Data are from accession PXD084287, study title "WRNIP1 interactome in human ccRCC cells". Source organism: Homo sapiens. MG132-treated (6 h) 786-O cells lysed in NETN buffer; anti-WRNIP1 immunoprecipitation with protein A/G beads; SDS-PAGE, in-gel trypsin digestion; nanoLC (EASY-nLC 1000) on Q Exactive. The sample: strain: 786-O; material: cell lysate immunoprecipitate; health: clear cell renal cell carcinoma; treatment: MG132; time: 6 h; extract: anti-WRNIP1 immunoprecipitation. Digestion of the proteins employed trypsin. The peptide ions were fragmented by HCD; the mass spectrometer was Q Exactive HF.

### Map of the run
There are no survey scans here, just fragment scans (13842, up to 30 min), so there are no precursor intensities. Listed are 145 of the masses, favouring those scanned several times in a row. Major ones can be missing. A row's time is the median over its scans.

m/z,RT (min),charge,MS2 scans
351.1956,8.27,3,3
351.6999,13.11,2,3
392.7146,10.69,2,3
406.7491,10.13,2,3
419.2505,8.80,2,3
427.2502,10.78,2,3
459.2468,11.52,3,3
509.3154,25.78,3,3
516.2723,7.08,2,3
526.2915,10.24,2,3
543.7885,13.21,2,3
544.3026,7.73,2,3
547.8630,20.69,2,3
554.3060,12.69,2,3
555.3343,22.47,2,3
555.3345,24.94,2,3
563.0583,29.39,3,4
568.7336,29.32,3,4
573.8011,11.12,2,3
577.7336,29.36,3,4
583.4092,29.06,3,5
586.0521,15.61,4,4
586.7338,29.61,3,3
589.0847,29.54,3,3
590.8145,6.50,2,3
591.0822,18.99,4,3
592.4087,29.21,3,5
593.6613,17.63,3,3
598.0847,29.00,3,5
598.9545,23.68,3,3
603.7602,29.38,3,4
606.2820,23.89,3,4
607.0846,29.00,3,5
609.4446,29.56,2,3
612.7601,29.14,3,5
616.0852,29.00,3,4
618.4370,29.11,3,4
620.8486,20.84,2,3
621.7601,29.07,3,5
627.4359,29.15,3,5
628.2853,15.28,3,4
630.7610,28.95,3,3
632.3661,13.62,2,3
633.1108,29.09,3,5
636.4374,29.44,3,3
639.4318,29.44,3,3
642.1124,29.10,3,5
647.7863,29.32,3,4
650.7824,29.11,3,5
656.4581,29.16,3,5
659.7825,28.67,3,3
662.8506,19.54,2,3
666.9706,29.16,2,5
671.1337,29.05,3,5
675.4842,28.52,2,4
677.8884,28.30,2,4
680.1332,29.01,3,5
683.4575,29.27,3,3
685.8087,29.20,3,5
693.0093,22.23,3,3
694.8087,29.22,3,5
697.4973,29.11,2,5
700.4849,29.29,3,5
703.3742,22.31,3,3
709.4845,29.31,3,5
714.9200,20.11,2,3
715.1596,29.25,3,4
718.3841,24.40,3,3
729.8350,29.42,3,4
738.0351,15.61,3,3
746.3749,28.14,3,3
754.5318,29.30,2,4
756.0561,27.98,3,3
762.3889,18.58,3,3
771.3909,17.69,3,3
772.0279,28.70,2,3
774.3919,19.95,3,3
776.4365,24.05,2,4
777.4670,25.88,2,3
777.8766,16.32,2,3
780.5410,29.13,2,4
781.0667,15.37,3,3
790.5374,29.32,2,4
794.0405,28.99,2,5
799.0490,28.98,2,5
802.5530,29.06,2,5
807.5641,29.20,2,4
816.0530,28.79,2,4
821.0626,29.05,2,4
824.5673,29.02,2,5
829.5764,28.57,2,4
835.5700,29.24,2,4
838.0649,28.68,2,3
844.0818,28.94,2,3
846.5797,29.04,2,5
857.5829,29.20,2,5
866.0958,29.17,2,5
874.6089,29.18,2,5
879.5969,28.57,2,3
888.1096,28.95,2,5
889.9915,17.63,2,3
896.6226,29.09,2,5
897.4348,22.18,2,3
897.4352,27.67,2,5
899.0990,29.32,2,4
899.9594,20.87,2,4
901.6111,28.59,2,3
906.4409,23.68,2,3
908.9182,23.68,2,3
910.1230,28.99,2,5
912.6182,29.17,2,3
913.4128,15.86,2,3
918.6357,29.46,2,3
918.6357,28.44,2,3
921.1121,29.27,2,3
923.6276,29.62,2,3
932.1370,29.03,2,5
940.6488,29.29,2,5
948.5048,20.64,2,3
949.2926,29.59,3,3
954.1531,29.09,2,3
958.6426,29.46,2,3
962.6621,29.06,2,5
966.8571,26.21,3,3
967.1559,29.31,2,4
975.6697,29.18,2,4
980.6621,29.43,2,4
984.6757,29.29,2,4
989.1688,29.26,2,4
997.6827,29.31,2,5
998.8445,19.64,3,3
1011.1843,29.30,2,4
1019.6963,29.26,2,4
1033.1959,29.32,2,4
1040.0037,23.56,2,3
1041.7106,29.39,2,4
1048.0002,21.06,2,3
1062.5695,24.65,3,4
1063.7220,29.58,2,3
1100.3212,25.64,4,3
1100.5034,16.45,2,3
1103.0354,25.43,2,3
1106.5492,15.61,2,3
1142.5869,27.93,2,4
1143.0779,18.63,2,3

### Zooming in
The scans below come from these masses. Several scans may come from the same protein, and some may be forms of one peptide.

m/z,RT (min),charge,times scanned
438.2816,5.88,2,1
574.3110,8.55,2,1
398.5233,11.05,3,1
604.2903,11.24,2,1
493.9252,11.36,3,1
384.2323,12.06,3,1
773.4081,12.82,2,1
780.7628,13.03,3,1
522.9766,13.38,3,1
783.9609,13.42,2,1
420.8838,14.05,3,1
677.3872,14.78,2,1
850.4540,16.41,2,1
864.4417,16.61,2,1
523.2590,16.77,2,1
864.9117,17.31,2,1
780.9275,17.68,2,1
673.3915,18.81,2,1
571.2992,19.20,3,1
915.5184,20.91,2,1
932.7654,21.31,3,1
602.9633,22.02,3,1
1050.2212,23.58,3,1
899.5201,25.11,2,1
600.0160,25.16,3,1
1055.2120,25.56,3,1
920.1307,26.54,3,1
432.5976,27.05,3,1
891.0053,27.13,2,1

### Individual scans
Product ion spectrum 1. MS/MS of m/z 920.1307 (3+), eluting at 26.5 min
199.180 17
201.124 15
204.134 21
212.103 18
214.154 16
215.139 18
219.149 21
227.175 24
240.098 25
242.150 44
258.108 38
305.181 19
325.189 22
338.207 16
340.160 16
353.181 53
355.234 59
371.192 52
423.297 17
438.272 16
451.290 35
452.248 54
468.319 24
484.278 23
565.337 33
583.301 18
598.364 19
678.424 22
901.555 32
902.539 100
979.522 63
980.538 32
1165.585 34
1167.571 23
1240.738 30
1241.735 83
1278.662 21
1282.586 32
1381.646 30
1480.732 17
Labelled peaks: 204.134 -> y2+ +GK, 1167.571 -> y10+, 1282.586 -> y11+ +D, 1381.646 -> y12+ +V, 1480.732 -> y13+ +V, 979.522 -> b10+, 1165.585 -> b11+ +W, 1278.662 -> b12+ +L
Likeliest peptide: PPGIDLASVEWLVVDESDKLFEDGK, 90%
Protein: Probable ATP-dependent RNA helicase DDX52 (DDX52, Q9Y2R4)

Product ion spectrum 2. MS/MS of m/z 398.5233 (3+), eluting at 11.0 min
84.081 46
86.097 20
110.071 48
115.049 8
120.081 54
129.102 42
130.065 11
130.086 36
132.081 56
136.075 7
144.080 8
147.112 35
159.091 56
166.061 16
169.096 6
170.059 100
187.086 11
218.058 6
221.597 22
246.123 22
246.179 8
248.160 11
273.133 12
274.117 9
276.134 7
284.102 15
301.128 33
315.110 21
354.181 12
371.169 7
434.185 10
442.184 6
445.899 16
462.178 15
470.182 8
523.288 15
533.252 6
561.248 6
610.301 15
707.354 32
Labelled peaks: 147.112 -> y1+ +K, 246.179 -> y2+ +V, 610.301 -> y5+ +GC(cam)F, 707.354 -> y6+ +P, 354.181 -> y6++, 129.102 -> y1-H2O+, 130.086 -> y1-NH3+, 315.110 -> int(PGC(cam)), 462.178 -> int(PGC(cam)F), 561.248 -> int(PGC(cam)FV), 84.081 -> imm(K-NH3), 110.071 -> imm(H), 120.081 -> imm(F), 136.075 -> imm(Y), 159.091 -> imm(W)
Likeliest peptide: WYHPGC(cam)FVK, 99%
Protein: Poly [ADP-ribose] polymerase 1 (PARP1, P09874)

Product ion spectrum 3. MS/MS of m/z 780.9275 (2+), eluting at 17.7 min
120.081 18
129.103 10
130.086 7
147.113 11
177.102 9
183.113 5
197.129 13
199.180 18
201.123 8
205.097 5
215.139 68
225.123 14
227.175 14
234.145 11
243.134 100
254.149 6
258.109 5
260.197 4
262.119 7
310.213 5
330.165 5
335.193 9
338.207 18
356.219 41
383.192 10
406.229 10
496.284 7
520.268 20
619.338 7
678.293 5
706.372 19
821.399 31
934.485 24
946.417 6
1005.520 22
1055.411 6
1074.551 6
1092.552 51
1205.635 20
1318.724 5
Labelled peaks: 147.113 -> y1+ +K, 234.145 -> y2+ +S, 335.193 -> y3+ +T, 406.229 -> y4+ +A, 520.268 -> y5+ +N, 619.338 -> y6+ +V, 706.372 -> y7+ +S, 821.399 -> y8+ +D, 934.485 -> y9+ +I, 1005.520 -> y10+ +A, 1092.552 -> y11+ +S, 1205.635 -> y12+ +L, 1318.724 -> y13+ +L, 243.134 -> b2+ +EL, 356.219 -> b3+ +L, 129.103 -> y1-H2O+, 130.086 -> y1-NH3+, 1074.551 -> y11-H2O+, 225.123 -> b2-H2O+, 338.207 -> b3-H2O+, 215.139 -> a2+, 183.113 -> int(LS-H2O), 199.180 -> int(LL-CO), 201.123 -> int(LS), 227.175 -> int(LL)
Likeliest peptide: ELLLSAIDSVNATSK, 99%
Protein: 28S rRNA (cytosine(4447)-C(5))-methyltransferase (NOP2, P46087)

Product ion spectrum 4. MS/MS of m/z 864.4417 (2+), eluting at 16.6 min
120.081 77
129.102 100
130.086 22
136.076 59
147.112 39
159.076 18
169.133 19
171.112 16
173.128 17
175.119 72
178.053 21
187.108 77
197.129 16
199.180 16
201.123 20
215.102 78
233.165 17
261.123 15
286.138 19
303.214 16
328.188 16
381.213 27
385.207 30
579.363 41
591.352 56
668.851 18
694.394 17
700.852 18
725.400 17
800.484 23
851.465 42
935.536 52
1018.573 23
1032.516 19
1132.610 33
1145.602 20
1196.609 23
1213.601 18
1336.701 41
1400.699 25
Labelled peaks: 175.119 -> y1+ +R, 303.214 -> y2+ +K, 579.363 -> y4+ +YL, 694.394 -> y5+ +D, 935.536 -> y8+ +AGL, 1196.609 -> y10+ +NM(ox), 1400.699 -> y12+ +GF, 700.852 -> y12++, 215.102 -> b2+ +DV, 328.188 -> b3+ +I, 385.207 -> b4+ +G, 1018.573 -> y9-CH4SO+, 1132.610 -> y10-CH4SO+, 1336.701 -> y12-CH4SO+, 668.851 -> y12-CH4SO++, 187.108 -> a2+, 171.112 -> int(IG), 286.138 -> int(GLD), 120.081 -> imm(F), 136.076 -> imm(Y)
Likeliest peptide: DVIGFNM(ox)AGLDYLKR, 99%
Protein: WD repeat-containing protein 3 (WDR3, Q9UNX4)

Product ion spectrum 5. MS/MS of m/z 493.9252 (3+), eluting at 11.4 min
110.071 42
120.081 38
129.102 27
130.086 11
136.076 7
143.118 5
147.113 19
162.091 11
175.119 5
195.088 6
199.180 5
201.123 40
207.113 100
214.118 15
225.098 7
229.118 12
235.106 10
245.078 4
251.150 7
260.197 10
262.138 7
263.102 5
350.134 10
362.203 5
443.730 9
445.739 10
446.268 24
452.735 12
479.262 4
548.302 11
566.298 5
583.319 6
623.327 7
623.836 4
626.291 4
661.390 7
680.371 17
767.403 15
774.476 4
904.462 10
Labelled peaks: 147.113 -> y1+ +K, 260.197 -> y2+ +L, 583.319 -> y5+ +HGE, 680.371 -> y6+ +P, 767.403 -> y7+ +S, 904.462 -> y8+ +H, 452.735 -> y8++, 623.327 -> y11++ +DLI, 235.106 -> b2+ +SF, 350.134 -> b3+ +D, 129.102 -> y1-H2O+, 130.086 -> y1-NH3+, 566.298 -> y5-NH3+, 443.730 -> y8-H2O++, 207.113 -> a2+, 195.088 -> int(HG), 201.123 -> int(DL-CO), 225.098 -> int(HS), 229.118 -> int(DL), 251.150 -> int(IH), 263.102 -> int(FD), 479.262 -> int(DLIH), 110.071 -> imm(H), 120.081 -> imm(F)
Likeliest peptide: SFDLIHSPHGELK, 99%
Protein: WD repeat-containing protein 3 (WDR3, Q9UNX4)

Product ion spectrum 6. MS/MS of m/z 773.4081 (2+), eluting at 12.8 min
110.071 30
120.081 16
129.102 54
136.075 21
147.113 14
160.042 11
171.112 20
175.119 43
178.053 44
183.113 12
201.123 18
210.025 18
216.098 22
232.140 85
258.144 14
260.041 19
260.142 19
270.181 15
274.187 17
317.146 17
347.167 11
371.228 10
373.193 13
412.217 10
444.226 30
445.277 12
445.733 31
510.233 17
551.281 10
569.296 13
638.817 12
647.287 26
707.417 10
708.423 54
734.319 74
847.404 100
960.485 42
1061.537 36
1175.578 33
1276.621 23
Labelled peaks: 175.119 -> y1+ +R, 232.140 -> y2+ +G, 347.167 -> y3+ +D, 510.233 -> y4+ +Y, 647.287 -> y5+ +H, 734.319 -> y6+ +S, 847.404 -> y7+ +I, 960.485 -> y8+ +I, 1061.537 -> y9+ +T, 1175.578 -> y10+ +N, 1276.621 -> y11+ +T, 638.817 -> y11++, 171.112 -> b2+ +LG, 270.181 -> b3+ +V, 371.228 -> b4+ +T, 569.296 -> b6-NH3+, 183.113 -> int(VT-H2O), 201.123 -> int(VT), 216.098 -> int(TN), 258.144 -> int(GVT), 317.146 -> int(TNT), 110.071 -> imm(H), 136.075 -> imm(Y)
Likeliest peptide: LGVTNTIISHYDGR, 99%
Protein: 28S rRNA (cytosine(4447)-C(5))-methyltransferase (NOP2, P46087)

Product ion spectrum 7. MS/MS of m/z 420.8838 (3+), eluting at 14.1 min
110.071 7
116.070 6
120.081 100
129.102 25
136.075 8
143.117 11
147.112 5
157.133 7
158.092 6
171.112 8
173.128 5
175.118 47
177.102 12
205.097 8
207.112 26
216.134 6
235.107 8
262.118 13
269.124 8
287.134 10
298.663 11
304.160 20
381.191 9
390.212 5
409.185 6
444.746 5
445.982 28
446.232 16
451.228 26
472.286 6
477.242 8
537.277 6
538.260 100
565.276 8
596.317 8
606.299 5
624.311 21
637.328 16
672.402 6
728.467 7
Labelled peaks: 175.118 -> y1+ +R, 304.160 -> y2+ +E, 451.228 -> y3+ +F, 538.260 -> y4+ +S, 637.328 -> y5+ +V, 216.134 -> b2+ +SK, 477.242 -> b5+ +GFG, 624.311 -> b6+ +F, 158.092 -> y1-NH3+, 287.134 -> y2-NH3+, 606.299 -> b6-H2O+, 596.317 -> a6+, 177.102 -> int(GF-CO), 205.097 -> int(GF), 207.112 -> int(SF-CO), 235.107 -> int(SF), 262.118 -> int(GFG), 390.212 -> int(KGFG), 409.185 -> int(GFGF), 120.081 -> imm(F)
Likeliest peptide: SKGFGFVSFER, 98%
Protein: Polyadenylate-binding protein 1 (PABPC1, P11940) (or a close relative)

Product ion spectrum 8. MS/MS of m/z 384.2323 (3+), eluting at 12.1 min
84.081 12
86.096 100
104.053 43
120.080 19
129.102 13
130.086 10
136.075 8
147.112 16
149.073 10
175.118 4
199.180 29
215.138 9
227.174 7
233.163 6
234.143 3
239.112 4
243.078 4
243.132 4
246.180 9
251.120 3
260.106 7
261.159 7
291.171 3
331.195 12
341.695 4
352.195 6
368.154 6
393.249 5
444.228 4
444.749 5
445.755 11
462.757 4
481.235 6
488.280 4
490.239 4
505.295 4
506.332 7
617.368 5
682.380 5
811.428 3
Labelled peaks: 147.112 -> y1+ +K, 234.143 -> y2+ +S, 331.195 -> y3+ +P, 291.171 -> y5++ +HL, 682.380 -> y6+ +T, 341.695 -> y6++, 811.428 -> y7+ +E, 462.757 -> y8++ +L, 227.174 -> b2+ +LL, 129.102 -> y1-H2O+, 130.086 -> y1-NH3+, 199.180 -> a2+, 215.138 -> int(LE-CO), 239.112 -> int(TH), 243.132 -> int(LE), 352.195 -> int(THL), 368.154 -> int(ETH), 481.235 -> int(LETH), 84.081 -> imm(K-NH3), 86.096 -> imm(L/I)
Likeliest peptide: LLLETHLPSK, 99%
Protein: Nucleolar protein 56 (NOP56, O00567)

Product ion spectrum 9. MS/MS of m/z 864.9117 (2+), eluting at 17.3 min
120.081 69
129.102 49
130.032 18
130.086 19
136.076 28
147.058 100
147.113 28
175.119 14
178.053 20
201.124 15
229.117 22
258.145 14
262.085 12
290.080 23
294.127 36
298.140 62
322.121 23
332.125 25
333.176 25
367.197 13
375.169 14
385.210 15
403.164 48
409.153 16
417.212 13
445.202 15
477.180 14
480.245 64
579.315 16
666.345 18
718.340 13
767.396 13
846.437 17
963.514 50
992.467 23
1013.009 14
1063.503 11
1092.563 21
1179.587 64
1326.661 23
Labelled peaks: none
Likeliest peptide: unassigned

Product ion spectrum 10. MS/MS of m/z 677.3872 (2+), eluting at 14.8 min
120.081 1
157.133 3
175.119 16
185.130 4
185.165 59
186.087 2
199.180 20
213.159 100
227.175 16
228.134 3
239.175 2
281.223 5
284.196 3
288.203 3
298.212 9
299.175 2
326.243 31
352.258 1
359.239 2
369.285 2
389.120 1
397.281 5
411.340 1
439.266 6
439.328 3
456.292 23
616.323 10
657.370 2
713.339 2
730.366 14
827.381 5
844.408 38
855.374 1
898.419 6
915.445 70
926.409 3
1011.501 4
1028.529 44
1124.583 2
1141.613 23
Labelled peaks: 175.119 -> y1+ +R, 288.203 -> y2+ +L, 359.239 -> y3+ +A, 456.292 -> y4+ +P, 616.323 -> y5+ +C(cam), 730.366 -> y6+ +N, 844.408 -> y7+ +N, 915.445 -> y8+ +A, 1028.529 -> y9+ +L, 1141.613 -> y10+ +I, 213.159 -> b2+ +LV, 326.243 -> b3+ +I, 439.328 -> b4+ +L, 439.266 -> y4-NH3+, 713.339 -> y6-NH3+, 827.381 -> y7-NH3+, 898.419 -> y8-NH3+, 1011.501 -> y9-NH3+, 1124.583 -> y10-NH3+, 185.165 -> a2+, 157.133 -> int(LA-CO), 185.130 -> int(LA), 186.087 -> int(AN), 199.180 -> int(IL-CO), 227.175 -> int(IL), 298.212 -> int(ILA), 389.120 -> int(NNC(cam)), 397.281 -> int(VILA)
Likeliest peptide: LVILANNC(cam)PALR, 99%
Protein: Large ribosomal subunit protein eL30 (RPL30, P62888)

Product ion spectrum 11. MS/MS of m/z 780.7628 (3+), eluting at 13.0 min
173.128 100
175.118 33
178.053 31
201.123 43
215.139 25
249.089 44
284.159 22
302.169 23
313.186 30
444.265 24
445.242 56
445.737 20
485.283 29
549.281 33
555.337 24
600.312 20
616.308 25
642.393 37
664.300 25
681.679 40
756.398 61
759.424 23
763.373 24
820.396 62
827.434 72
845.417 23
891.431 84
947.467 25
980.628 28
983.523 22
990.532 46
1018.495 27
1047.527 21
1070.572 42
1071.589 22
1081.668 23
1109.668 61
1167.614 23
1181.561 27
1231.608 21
Labelled peaks: 175.118 -> y1+ +R, 549.281 -> y5+, 664.300 -> y6+ +D, 763.373 -> y7+ +V, 820.396 -> y8+ +G, 891.431 -> y9+ +A, 1047.527 -> y11+ +GV, 1231.608 -> y13+ +PS, 616.308 -> y13++, 1070.572 -> y21++, 201.123 -> b2+ +SL, 302.169 -> b3+ +T, 642.393 -> b6+ +LAR, 980.628 -> b9+ +PLK, 1109.668 -> b10+ +E, 555.337 -> b10++, 485.283 -> y5-CH4SO+, 600.312 -> y6-CH4SO+, 756.398 -> y8-CH4SO+, 827.434 -> y9-CH4SO+, 983.523 -> y11-CH4SO+, 1167.614 -> y13-CH4SO+, 284.159 -> b3-H2O+, 313.186 -> b6-NH3++, 173.128 -> a2+, 1081.668 -> a10+, 759.424 -> prec-CH4SO+++, 215.139 -> int(LT)
Likeliest peptide: SLTLARPLKEPSGVAGVDGM(ox)LGR, 99%
Protein: ATP-dependent RNA helicase DDX54 (DDX54, Q8TDD1)

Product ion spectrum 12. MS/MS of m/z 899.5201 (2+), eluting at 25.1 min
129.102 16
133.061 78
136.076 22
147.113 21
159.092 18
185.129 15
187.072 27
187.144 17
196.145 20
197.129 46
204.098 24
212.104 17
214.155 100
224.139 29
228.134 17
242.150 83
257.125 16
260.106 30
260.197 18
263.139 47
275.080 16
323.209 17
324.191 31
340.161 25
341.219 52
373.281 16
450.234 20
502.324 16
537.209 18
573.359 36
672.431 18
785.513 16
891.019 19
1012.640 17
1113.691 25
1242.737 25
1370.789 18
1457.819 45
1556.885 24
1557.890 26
Labelled peaks: 147.113 -> y1+ +K, 260.197 -> y2+ +L, 373.281 -> y3+ +I, 502.324 -> y4+ +E, 573.359 -> y5+ +A, 672.431 -> y6+ +V, 785.513 -> y7+ +L, 1012.640 -> y9+ +LN, 1113.691 -> y10+ +T, 1242.737 -> y11+ +E, 1370.789 -> y13+ +GA, 1457.819 -> y14+ +S, 1556.885 -> y15+ +V, 242.150 -> b2+ +QL, 341.219 -> b3+ +V, 129.102 -> y1-H2O+, 224.139 -> b2-H2O+, 323.209 -> b3-H2O+, 324.191 -> b3-NH3+, 214.155 -> a2+, 228.134 -> int(LN), 1557.890 -> y15+ isotope
Likeliest peptide: QLVSGAETLNLVAEILK, 99%
Protein: Endosome-associated-trafficking regulator 1 (ENTR1, Q96C92)

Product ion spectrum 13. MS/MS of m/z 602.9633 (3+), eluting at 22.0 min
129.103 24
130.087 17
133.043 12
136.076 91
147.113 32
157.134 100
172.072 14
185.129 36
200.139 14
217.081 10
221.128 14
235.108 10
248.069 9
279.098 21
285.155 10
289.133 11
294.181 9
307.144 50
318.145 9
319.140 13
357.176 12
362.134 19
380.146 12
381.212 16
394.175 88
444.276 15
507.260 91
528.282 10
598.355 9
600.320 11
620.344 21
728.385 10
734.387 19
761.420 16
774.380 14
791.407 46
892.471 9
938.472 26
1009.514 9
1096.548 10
Labelled peaks: 147.113 -> y1+ +K, 307.144 -> y2+ +C(cam), 394.175 -> y3+ +S, 507.260 -> y4+ +L, 620.344 -> y5+ +I, 734.387 -> y6+ +N, 791.407 -> y7+ +G, 938.472 -> y8+ +F, 1009.514 -> y9+ +A, 1096.548 -> y10+ +S, 185.129 -> b2+ +AL, 129.103 -> y1-H2O+, 130.087 -> y1-NH3+, 289.133 -> y2-H2O+, 774.380 -> y7-NH3+, 157.134 -> a2+, 172.072 -> int(GN), 217.081 -> int(DT), 235.108 -> int(FS), 248.069 -> int(SC(cam)), 279.098 -> int(YD), 285.155 -> int(GNI), 319.140 -> int(FGN), 362.134 -> int(YDT-H2O), 380.146 -> int(YDT), 133.043 -> imm(C(cam)), 136.076 -> imm(Y)
Likeliest peptide: ALYDTFSAFGNILSC(cam)K, 99%
Protein: Polyadenylate-binding protein 1 (PABPC1, P11940) (or a close relative)

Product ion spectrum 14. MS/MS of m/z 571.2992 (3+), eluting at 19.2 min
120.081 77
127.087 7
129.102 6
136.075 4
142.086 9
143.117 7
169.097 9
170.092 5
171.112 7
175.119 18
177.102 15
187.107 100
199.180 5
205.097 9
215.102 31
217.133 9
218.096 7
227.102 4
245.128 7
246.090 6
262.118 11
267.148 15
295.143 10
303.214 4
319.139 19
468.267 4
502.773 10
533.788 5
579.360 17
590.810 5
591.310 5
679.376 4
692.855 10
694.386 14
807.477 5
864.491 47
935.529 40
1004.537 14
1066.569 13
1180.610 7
Compared with scan 4, the neutral mass is about 15.99 Da lighter. Recurring here: that scan's b2+, y1+, y2+, y4+, y5+ and y8+. Moved by the same mass, divided by the ion's charge: that scan's y10+ to 1180.610, y12++ to 692.855.
Labelled peaks: 175.119 -> y1+ +R, 303.214 -> y2+ +K, 579.360 -> y4+ +YL, 694.386 -> y5+ +D, 807.477 -> y6+ +L, 864.491 -> y7+ +G, 935.529 -> y8+ +A, 468.267 -> y8++, 1066.569 -> y9+ +M, 533.788 -> y9++, 1180.610 -> y10+ +N, 590.810 -> y10++, 692.855 -> y12++ +GF, 215.102 -> b2+ +DV, 187.107 -> a2+, 143.117 -> int(IG-CO), 171.112 -> int(IG), 177.102 -> int(GF-CO), 205.097 -> int(GF), 218.096 -> int(NM-CO), 246.090 -> int(NM), 262.118 -> int(FN), 319.139 -> int(GFN), 120.081 -> imm(F), 136.075 -> imm(Y), 591.310 -> y10++ isotope
Likeliest peptide: DVIGFNMAGLDYLKR, 99%
Protein: WD repeat-containing protein 3 (WDR3, Q9UNX4)

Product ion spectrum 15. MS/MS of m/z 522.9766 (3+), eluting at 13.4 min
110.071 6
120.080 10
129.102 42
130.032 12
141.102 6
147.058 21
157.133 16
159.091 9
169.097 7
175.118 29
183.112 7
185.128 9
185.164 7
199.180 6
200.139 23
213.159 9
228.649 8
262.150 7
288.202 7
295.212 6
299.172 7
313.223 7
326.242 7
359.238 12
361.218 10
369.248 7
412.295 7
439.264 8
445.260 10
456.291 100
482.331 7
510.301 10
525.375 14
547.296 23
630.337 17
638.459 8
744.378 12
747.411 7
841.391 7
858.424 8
Against scan 10, the neutral mass is about 213.15 Da heavier. Recurring here: that scan's y1+, y2+, y3+ and y4+.
Labelled peaks: 175.118 -> y1+ +R, 288.202 -> y2+ +L, 359.238 -> y3+ +A, 456.291 -> y4+ +P, 228.649 -> y4++, 630.337 -> y5+ +C(pam), 744.378 -> y6+ +N, 858.424 -> y7+ +N, 200.139 -> b2+ +AK, 313.223 -> b3+ +L, 412.295 -> b4+ +V, 525.375 -> b5+ +I, 638.459 -> b6+ +L, 439.264 -> y4-NH3+, 841.391 -> y7-NH3+, 183.112 -> b2-NH3+, 295.212 -> b3-H2O+, 141.102 -> int(PA-CO), 157.133 -> int(LA-CO), 169.097 -> int(PA), 185.128 -> int(LA), 185.164 -> int(LV-CO), 213.159 -> int(LV), 299.172 -> int(LAN), 326.242 -> int(LVI)
Likeliest peptide: AKLVILANNC(pam)PALR, 90%
Protein: Large ribosomal subunit protein eL30 (RPL30, P62888)

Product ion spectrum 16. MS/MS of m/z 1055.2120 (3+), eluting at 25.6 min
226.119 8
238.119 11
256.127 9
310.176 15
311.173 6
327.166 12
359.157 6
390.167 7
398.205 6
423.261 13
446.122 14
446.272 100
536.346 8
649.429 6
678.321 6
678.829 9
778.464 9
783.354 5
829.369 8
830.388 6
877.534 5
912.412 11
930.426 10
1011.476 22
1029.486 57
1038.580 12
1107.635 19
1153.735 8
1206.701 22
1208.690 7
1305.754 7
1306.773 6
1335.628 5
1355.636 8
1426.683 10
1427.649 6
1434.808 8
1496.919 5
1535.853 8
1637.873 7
Labelled peaks: 310.176 -> y2+ +YK, 423.261 -> y3+ +L, 536.346 -> y4+ +L, 649.429 -> y5+ +L, 778.464 -> y6+ +E, 877.534 -> y7+ +V, 1107.635 -> y9+ +TE, 1206.701 -> y10+ +V, 1305.754 -> y11+ +V, 1434.808 -> y12+ +E, 1535.853 -> y13+ +T, 829.369 -> b9+, 930.426 -> b10+ +T, 1029.486 -> b11+ +V, 1355.636 -> b15+, 678.321 -> b15++, 1426.683 -> b16+ +A, 311.173 -> b3-H2O+, 912.412 -> b10-H2O+, 1011.476 -> b11-H2O+, 238.119 -> int(PSA-H2O), 256.127 -> int(PSA), 327.166 -> int(PSAA), 359.157 -> int(EGAT), 398.205 -> int(PSAAA)
Likeliest peptide: KAEEGGEGATVPSAAATTTEVVTEVELLLYK, 99%
Protein: Zinc finger protein 574 (ZNF574, Q6ZN55)

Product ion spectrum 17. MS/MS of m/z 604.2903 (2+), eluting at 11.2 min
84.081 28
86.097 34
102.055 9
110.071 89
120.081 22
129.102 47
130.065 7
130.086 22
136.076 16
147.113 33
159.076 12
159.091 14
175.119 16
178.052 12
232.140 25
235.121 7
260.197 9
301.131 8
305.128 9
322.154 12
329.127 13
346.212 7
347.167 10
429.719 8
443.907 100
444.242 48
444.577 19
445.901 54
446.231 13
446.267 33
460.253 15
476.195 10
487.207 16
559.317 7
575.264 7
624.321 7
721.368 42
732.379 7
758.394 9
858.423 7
Relative to scan 2, the neutral mass is about 14.02 Da heavier. The peaks in common include that scan's y1+. Moved by the same mass: that scan's y5+ to 624.321, y6+ to 721.368.
Labelled peaks: 147.113 -> y1+ +K, 624.321 -> y5+, 721.368 -> y6+ +P, 858.423 -> y7+ +H, 429.719 -> y7++, 487.207 -> b3+ +WYH, 129.102 -> y1-H2O+, 130.086 -> y1-NH3+, 322.154 -> a2+, 329.127 -> int(PGC(pam)), 476.195 -> int(PGC(pam)F), 575.264 -> int(PGC(pam)FV), 84.081 -> imm(K-NH3), 110.071 -> imm(H), 120.081 -> imm(F), 136.076 -> imm(Y), 159.091 -> imm(W)
Likeliest peptide: WYHPGC(pam)FVK, 65%
Protein: Poly [ADP-ribose] polymerase 1 (PARP1, P09874), if the peptide is right

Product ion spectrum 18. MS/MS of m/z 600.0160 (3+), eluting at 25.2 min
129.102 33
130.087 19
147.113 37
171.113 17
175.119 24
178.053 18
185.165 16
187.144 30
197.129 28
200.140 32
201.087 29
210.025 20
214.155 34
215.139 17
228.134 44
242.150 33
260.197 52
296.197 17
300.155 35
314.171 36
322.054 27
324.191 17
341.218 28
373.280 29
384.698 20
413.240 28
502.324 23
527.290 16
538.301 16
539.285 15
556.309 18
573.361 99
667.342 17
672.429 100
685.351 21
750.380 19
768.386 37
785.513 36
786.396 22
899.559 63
Same neutral mass as scan 12, at another charge and at about the same time. Recurring here: scan 12's b3+, y1+, y2+, y3+, y4+, y5+, y6+ and y7+.
Labelled peaks: 147.113 -> y1+ +K, 260.197 -> y2+ +L, 373.280 -> y3+ +I, 187.144 -> y3++, 502.324 -> y4+ +E, 573.361 -> y5+ +A, 672.429 -> y6+ +V, 785.513 -> y7+ +L, 899.559 -> y8+ +N, 242.150 -> b2+ +QL, 341.218 -> b3+ +V, 556.309 -> b6+ +SGA, 685.351 -> b7+ +E, 786.396 -> b8+ +T, 129.102 -> y1-H2O+, 130.087 -> y1-NH3+, 324.191 -> b3-NH3+, 538.301 -> b6-H2O+, 539.285 -> b6-NH3+, 667.342 -> b7-H2O+, 768.386 -> b8-H2O+, 214.155 -> a2+, 171.113 -> int(VA), 197.129 -> int(TL-H2O), 200.140 -> int(LN-CO), 201.087 -> int(AE), 215.139 -> int(TL), 228.134 -> int(LN), 300.155 -> int(VAE), 314.171 -> int(AEI), 413.240 -> int(LVAE)
Likeliest peptide: QLVSGAETLNLVAEILK, 99%
Protein: Endosome-associated-trafficking regulator 1 (ENTR1, Q96C92)

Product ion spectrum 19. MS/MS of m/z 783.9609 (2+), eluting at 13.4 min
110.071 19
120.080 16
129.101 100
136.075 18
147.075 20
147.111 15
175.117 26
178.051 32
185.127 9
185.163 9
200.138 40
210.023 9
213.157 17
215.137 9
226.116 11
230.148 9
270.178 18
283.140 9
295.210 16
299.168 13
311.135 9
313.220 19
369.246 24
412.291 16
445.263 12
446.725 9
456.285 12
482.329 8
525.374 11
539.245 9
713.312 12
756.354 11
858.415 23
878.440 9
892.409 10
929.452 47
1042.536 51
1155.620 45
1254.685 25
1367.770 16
The same neutral mass as scan 15, in a different charge state and at about the same time. The peaks in common include scan 15's b2+, b3+, b4+, b5+, y1+, y4+ and y7+.
Labelled peaks: 175.117 -> y1+ +R, 456.285 -> y4+ +PAL, 858.415 -> y7+ +NNC(pam), 929.452 -> y8+ +A, 1042.536 -> y9+ +L, 1155.620 -> y10+ +I, 1254.685 -> y11+ +V, 1367.770 -> y12+ +L, 200.138 -> b2+ +AK, 313.220 -> b3+ +L, 412.291 -> b4+ +V, 525.374 -> b5+ +I, 295.210 -> b3-H2O+, 185.127 -> int(LA), 185.163 -> int(LV-CO), 213.157 -> int(LV), 299.168 -> int(LAN)
Likeliest peptide: AKLVILANNC(pam)PALR, 70%
Protein: Large ribosomal subunit protein eL30 (RPL30, P62888), if the peptide is right

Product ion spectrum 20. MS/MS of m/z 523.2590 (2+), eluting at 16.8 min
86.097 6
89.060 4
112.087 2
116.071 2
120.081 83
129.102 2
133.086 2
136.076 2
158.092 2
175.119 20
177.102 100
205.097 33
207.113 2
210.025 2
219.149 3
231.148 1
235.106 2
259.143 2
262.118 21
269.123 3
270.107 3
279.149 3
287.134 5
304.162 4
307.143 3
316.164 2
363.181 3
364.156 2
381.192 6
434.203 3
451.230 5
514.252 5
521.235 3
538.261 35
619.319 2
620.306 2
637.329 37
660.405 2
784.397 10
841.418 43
Compared with scan 7, this peptide measures about 215.13 Da lighter. The peaks in common include that scan's y1+, y2+, y3+, y4+ and y5+. Moved by the same mass: that scan's b5+ to 262.118 (b3+ here).
Labelled peaks: 175.119 -> y1+ +R, 304.162 -> y2+ +E, 451.230 -> y3+ +F, 538.261 -> y4+ +S, 637.329 -> y5+ +V, 784.397 -> y6+ +F, 841.418 -> y7+ +G, 205.097 -> b2+ +GF, 262.118 -> b3+ +G, 158.092 -> y1-NH3+, 287.134 -> y2-NH3+, 434.203 -> y3-NH3+, 521.235 -> y4-NH3+, 619.319 -> y5-H2O+, 620.306 -> y5-NH3+, 177.102 -> a2+, 514.252 -> prec-H2O++, 207.113 -> int(SF-CO), 235.106 -> int(SF), 112.087 -> imm(R-NH3), 120.081 -> imm(F)
Likeliest peptide: GFGFVSFER, 99%
Protein: Polyadenylate-binding protein 1 (PABPC1, P11940) (or a close relative)

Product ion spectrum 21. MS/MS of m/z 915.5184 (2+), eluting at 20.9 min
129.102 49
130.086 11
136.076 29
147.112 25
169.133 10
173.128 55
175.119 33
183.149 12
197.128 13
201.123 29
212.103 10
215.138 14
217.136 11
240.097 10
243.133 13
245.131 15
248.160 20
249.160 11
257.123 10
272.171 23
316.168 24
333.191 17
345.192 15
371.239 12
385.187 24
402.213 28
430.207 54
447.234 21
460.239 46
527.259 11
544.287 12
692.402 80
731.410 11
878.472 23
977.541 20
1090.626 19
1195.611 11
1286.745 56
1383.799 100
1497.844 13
Labelled peaks: 175.119 -> y1+ +R, 731.410 -> y6+, 878.472 -> y7+ +F, 977.541 -> y8+ +V, 1090.626 -> y9+ +L, 1286.745 -> y11+ +PV, 1383.799 -> y12+ +P, 692.402 -> y12++, 1497.844 -> y13+ +N, 333.191 -> b3+ +KGF, 447.234 -> b4+ +N, 544.287 -> b5+ +P, 316.168 -> b3-NH3+, 430.207 -> b4-NH3+, 527.259 -> b5-NH3+, 169.133 -> int(PV-CO), 173.128 -> int(SI-CO), 197.128 -> int(PV), 201.123 -> int(SI), 212.103 -> int(NP), 215.138 -> int(IE-CO), 243.133 -> int(IE)
Likeliest peptide: KGFNPPVLVFVQSIER, 99%
Protein: Probable ATP-dependent RNA helicase DDX52 (DDX52, Q9Y2R4)

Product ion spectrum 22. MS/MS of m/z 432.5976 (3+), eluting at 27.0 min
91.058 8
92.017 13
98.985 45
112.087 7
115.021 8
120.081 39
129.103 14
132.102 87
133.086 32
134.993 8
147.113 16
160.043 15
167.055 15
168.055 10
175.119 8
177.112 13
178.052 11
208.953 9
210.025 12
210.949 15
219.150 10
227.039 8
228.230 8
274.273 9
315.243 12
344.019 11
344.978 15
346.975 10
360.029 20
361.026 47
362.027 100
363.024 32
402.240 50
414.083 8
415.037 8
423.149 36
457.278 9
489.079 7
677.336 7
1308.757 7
Labelled peaks: none
Likeliest peptide: not identified

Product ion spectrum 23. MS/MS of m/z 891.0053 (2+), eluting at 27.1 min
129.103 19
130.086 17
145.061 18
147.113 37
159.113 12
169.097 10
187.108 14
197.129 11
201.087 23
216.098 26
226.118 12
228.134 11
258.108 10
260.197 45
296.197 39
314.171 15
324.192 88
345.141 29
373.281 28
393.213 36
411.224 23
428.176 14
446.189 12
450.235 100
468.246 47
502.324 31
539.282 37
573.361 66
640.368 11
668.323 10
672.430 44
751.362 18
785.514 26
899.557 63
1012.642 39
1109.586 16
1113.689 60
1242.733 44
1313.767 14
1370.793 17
Relative to scan 12, this peptide measures about 17.03 Da lighter. Recurring here: scan 12's y4+, y5+, y6+, y7+, y9+, y10+, y11+ and y13+. Shifted by that mass: scan 12's b3+ to 324.192.
Labelled peaks: 147.113 -> y1+ +K, 260.197 -> y2+ +L, 373.281 -> y3+ +I, 502.324 -> y4+ +E, 573.361 -> y5+ +A, 672.430 -> y6+ +V, 785.514 -> y7+ +L, 899.557 -> y8+ +N, 1012.642 -> y9+ +L, 1113.689 -> y10+ +T, 1242.733 -> y11+ +E, 1313.767 -> y12+ +A, 1370.793 -> y13+ +G, 324.192 -> b3+ +(pyro)-QLV, 411.224 -> b4+ +S, 468.246 -> b5+ +G, 539.282 -> b6+ +A, 668.323 -> b7+ +E, 1109.586 -> b11+, 129.103 -> y1-H2O+, 130.086 -> y1-NH3+, 393.213 -> b4-H2O+, 450.235 -> b5-H2O+, 751.362 -> b8-H2O+, 197.129 -> a2+, 296.197 -> a3+, 145.061 -> int(SG), 159.113 -> int(VS-CO), 169.097 -> int(VS-H2O), 187.108 -> int(VS), 201.087 -> int(AE), 216.098 -> int(SGA), 228.134 -> int(LN), 258.108 -> int(GAE), 314.171 -> int(AEI), 345.141 -> int(SGAE)
Likeliest peptide: (pyro)-QLVSGAETLNLVAEILK, 99%
Protein: Endosome-associated-trafficking regulator 1 (ENTR1, Q96C92)

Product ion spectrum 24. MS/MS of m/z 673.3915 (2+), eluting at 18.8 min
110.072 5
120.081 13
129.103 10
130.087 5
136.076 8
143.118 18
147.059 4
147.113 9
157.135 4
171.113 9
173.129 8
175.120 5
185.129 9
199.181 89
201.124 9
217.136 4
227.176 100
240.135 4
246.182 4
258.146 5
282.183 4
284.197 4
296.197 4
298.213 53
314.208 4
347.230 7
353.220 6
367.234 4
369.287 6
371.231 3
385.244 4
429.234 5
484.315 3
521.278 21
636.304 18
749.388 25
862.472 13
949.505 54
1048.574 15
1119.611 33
Labelled peaks: 147.113 -> y1+ +K, 246.182 -> y2+ +V, 347.230 -> y3+ +T, 521.278 -> y4+ +C(pam), 636.304 -> y5+ +D, 749.388 -> y6+ +L, 862.472 -> y7+ +L, 949.505 -> y8+ +S, 1048.574 -> y9+ +V, 1119.611 -> y10+ +A, 227.176 -> b2+ +LL, 298.213 -> b3+ +A, 484.315 -> b5+ +VS, 129.103 -> y1-H2O+, 130.087 -> y1-NH3+, 199.181 -> a2+, 143.118 -> int(AV-CO), 157.135 -> int(LA-CO), 171.113 -> int(AV), 173.129 -> int(SL-CO), 185.129 -> int(LA), 201.124 -> int(SL), 240.135 -> int(AVS-H2O), 258.146 -> int(AVS), 284.197 -> int(LAV), 296.197 -> int(SLL-H2O), 314.208 -> int(SLL), 371.231 -> int(LAVS), 429.234 -> int(SLLD)
Likeliest peptide: LLAVSLLDC(pam)TVK, 90%
Protein: WD repeat-containing protein 3 (WDR3, Q9UNX4)

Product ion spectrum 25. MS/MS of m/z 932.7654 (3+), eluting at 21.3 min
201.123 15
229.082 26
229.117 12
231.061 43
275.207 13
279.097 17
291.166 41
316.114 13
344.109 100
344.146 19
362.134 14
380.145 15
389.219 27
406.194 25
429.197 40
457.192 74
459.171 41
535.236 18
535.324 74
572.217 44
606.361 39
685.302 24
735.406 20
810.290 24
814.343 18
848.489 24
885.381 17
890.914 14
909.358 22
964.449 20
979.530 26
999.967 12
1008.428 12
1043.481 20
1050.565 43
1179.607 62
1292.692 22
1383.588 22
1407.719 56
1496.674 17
Labelled peaks: 291.166 -> y3+ +GSK, 406.194 -> y4+ +N(deam), 535.236 -> y5+ +E, 810.290 -> y7+ +C(cam)D, 909.358 -> y8+ +V, 1008.428 -> y9+ +V, 1383.588 -> y12+ +SC(cam)K, 1496.674 -> y13+ +L, 890.914 -> y16++ +GNI, 964.449 -> y17++ +F, 999.967 -> y18++ +A, 1043.481 -> y19++ +S, 362.134 -> int(YDT-H2O), 380.145 -> int(YDT)
Likeliest peptide: ALYDTFSAFGNILSC(cam)KVVC(cam)DEN(deam)GSK, 99%
Protein: Polyadenylate-binding protein 1 (PABPC1, P11940) (or a close relative)

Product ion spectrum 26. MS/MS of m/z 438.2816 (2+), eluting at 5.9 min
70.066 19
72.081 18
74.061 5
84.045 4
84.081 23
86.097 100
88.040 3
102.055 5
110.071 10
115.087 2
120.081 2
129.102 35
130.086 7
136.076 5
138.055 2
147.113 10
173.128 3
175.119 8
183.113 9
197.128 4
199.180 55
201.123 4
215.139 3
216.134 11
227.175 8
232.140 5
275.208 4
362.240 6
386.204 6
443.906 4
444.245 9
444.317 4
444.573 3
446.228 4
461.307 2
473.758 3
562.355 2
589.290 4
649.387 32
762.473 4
Labelled peaks: 147.113 -> y1+ +K, 275.208 -> y2+ +K, 362.240 -> y3+ +S, 461.307 -> y4+ +V, 562.355 -> y5+ +T, 649.387 -> y6+ +S, 762.473 -> y7+ +I, 227.175 -> b2+ +LI, 129.102 -> y1-H2O+, 130.086 -> y1-NH3+, 199.180 -> a2+, 173.128 -> int(IS-CO), 183.113 -> int(IS-H2O), 201.123 -> int(IS), 216.134 -> int(SK), 72.081 -> imm(V), 74.061 -> imm(T), 84.081 -> imm(K-NH3), 86.097 -> imm(L/I)
Likeliest peptide: LISTVSKK, 99%
Protein: RRP15-like protein (RRP15, Q9Y3B9)

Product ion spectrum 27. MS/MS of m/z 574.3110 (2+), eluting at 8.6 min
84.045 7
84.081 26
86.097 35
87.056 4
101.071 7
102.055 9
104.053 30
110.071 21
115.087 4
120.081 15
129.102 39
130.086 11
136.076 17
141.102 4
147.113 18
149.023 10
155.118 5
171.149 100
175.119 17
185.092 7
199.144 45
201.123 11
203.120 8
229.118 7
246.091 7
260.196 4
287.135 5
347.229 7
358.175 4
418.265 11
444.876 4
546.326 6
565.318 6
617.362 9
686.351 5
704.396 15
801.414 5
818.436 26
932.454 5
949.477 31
Labelled peaks: 147.113 -> y1+ +K, 260.196 -> y2+ +I, 347.229 -> y3+ +S, 418.265 -> y4+ +A, 546.326 -> y5+ +Q, 617.362 -> y6+ +A, 704.396 -> y7+ +S, 818.436 -> y8+ +N, 949.477 -> y9+ +M, 199.144 -> b2+ +VV, 129.102 -> y1-H2O+, 130.086 -> y1-NH3+, 801.414 -> y8-NH3+, 932.454 -> y9-NH3+, 171.149 -> a2+, 201.123 -> int(SI), 246.091 -> int(MN), 287.135 -> int(SAQ), 358.175 -> int(SAQA), 84.045 -> imm(Q-NH3), 84.081 -> imm(K-NH3), 86.097 -> imm(L/I), 87.056 -> imm(N), 101.071 -> imm(Q), 104.053 -> imm(M)
Likeliest peptide: VVMNSAQASIK, 99%
Protein: Endosome-associated-trafficking regulator 1 (ENTR1, Q96C92)

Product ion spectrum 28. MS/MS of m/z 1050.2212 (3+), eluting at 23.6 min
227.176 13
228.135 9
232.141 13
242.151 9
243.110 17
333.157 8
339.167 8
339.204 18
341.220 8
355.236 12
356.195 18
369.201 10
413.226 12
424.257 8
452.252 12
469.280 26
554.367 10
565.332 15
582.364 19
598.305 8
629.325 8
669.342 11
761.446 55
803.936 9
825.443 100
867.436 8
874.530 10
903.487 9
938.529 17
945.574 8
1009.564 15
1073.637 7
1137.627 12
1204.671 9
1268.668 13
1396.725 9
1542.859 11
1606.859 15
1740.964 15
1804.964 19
Labelled peaks: 232.141 -> y2+ +GR, 369.201 -> y3+ +H, 629.325 -> y5+ +M(ox)L, 825.443 -> y7+ +PV, 413.226 -> y7++, 1009.564 -> y9+ +AI, 1137.627 -> y10+ +Q, 1268.668 -> y11+ +M, 1396.725 -> y12+ +Q, 1606.859 -> y14+ +PI, 803.936 -> y14++, 1804.964 -> y16+ +PT, 227.176 -> b2+ +LL, 355.236 -> b3+ +Q, 469.280 -> b4+ +N, 582.364 -> b5+ +I, 938.529 -> b9+, 761.446 -> y7-CH4SO+, 874.530 -> y8-CH4SO+, 1204.671 -> y11-CH4SO+, 1542.859 -> y14-CH4SO+, 1740.964 -> y16-CH4SO+, 452.252 -> b4-NH3+, 565.332 -> b5-NH3+, 554.367 -> a5+, 228.135 -> int(NI), 242.151 -> int(LQ), 243.110 -> int(QN), 333.157 -> int(GFQ), 339.204 -> int(PIQ), 341.220 -> int(NIL), 356.195 -> int(LQN), 598.305 -> int(PIQMQ), 669.342 -> int(PIQMQA)
Likeliest peptide: LLQNILDAGFQMPTPIQMQAIPVM(ox)LHGR, 99%
Protein: Probable ATP-dependent RNA helicase DDX52 (DDX52, Q9Y2R4)

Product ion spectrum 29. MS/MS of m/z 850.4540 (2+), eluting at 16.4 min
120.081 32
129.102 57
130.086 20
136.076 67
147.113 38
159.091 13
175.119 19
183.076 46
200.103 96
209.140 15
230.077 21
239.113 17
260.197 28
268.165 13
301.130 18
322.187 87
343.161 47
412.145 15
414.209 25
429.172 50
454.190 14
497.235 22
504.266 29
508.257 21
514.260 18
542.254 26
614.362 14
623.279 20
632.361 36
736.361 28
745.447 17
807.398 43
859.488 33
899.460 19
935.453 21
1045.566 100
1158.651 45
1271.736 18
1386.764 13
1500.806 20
Labelled peaks: 147.113 -> y1+ +K, 260.197 -> y2+ +L, 504.266 -> y4+ +DE, 632.361 -> y5+ +K, 745.447 -> y6+ +I, 859.488 -> y7+ +N, 1045.566 -> y8+ +W, 1158.651 -> y9+ +I, 1271.736 -> y10+ +L, 1386.764 -> y11+ +D, 1500.806 -> y12+ +N, 200.103 -> b2+ +AQ, 429.172 -> b4+ +ND, 542.254 -> b5+ +L, 129.102 -> y1-H2O+, 130.086 -> y1-NH3+, 183.076 -> b2-NH3+, 412.145 -> b4-NH3+, 514.260 -> a5+, 230.077 -> int(ND), 301.130 -> int(WN), 343.161 -> int(NDL), 159.091 -> imm(W)
Likeliest peptide: AQNDLIWNIKDELK, 99%
Protein: Poly [ADP-ribose] polymerase 1 (PARP1, P09874)
Looks chimeric with: KPALGFYDTSEENYQALDADFR, 3+, precursor 850.73. Ions: 175.119 -> y1+, 322.187 -> y2+, 614.362 -> b6+, 623.279 -> y5+, 736.361 -> y6+, 807.398 -> y7+, 935.453 -> y8+

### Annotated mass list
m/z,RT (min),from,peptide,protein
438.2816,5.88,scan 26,LISTVSKK,RRP15
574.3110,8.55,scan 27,VVMNSAQASIK,ENTR1
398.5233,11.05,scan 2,WYHPGC(cam)FVK,PARP1
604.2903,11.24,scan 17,WYHPGC(pam)FVK (uncertain),"PARP1, if the peptide is right"
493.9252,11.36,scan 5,SFDLIHSPHGELK,WDR3
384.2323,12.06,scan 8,LLLETHLPSK,NOP56
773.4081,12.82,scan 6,LGVTNTIISHYDGR,NOP2
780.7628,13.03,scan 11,SLTLARPLKEPSGVAGVDGM(ox)LGR,DDX54
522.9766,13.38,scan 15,AKLVILANNC(pam)PALR,RPL30
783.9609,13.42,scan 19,AKLVILANNC(pam)PALR (uncertain),"RPL30, if the peptide is right"
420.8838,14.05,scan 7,SKGFGFVSFER,PABPC1 (or a close relative)
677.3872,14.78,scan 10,LVILANNC(cam)PALR,RPL30
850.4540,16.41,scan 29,AQNDLIWNIKDELK,PARP1
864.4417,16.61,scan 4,DVIGFNM(ox)AGLDYLKR,WDR3
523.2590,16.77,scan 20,GFGFVSFER,PABPC1 (or a close relative)
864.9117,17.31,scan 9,unknown,-
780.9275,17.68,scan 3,ELLLSAIDSVNATSK,NOP2
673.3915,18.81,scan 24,LLAVSLLDC(pam)TVK,WDR3
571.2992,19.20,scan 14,DVIGFNMAGLDYLKR,WDR3
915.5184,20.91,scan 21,KGFNPPVLVFVQSIER,DDX52
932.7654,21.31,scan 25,ALYDTFSAFGNILSC(cam)KVVC(cam)DEN(deam)GSK,PABPC1 (or a close relative)
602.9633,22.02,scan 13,ALYDTFSAFGNILSC(cam)K,PABPC1 (or a close relative)
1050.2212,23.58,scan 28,LLQNILDAGFQMPTPIQMQAIPVM(ox)LHGR,DDX52
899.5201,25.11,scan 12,QLVSGAETLNLVAEILK,ENTR1
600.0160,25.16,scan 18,QLVSGAETLNLVAEILK,ENTR1
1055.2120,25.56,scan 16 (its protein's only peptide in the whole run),KAEEGGEGATVPSAAATTTEVVTEVELLLYK,ZNF574 (rests on one peptide)
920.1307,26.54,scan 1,PPGIDLASVEWLVVDESDKLFEDGK,DDX52
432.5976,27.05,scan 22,unknown,-
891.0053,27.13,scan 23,(pyro)-QLVSGAETLNLVAEILK,ENTR1

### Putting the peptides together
- Scans 1, 21 and 28: 3 peptides of Probable ATP-dependent RNA helicase DDX52 (DDX52, Q9Y2R4). These scans cover residues 176-203, 304-328 and 409-424 of its 599 residues.
- Scans 2 and 29: 2 peptides of Poly [ADP-ribose] polymerase 1 (PARP1, P09874). These scans cover residues 157-165 and 240-253 of its 1014 residues. Scan 17 may belong here too.
- Scans 3 and 6: 2 peptides of 28S rRNA (cytosine(4447)-C(5))-methyltransferase (NOP2, P46087). These scans cover residues 432-445 and 493-507 of its 812 residues.
- Scans 4, 5, 14 and 24: 3 peptides of WD repeat-containing protein 3 (WDR3, Q9UNX4). These scans cover residues 367-379, 563-574 and 893-907 of its 943 residues.
- Scans 7, 13, 20 and 25: 4 peptides of Polyadenylate-binding protein 1 (PABPC1, P11940). These scans cover residues 114-138 and 230-240 of its 636 residues. Each could also come from a close relative.
- Scans 10 and 15: 2 peptides of Large ribosomal subunit protein eL30 (RPL30, P62888). These scans cover residues 43-56 of its 115 residues. Scan 19 may belong here too.
- Scans 12, 18, 23 and 27: 2 peptides of Endosome-associated-trafficking regulator 1 (ENTR1, Q96C92). These scans cover residues 393-420 of its 435 residues.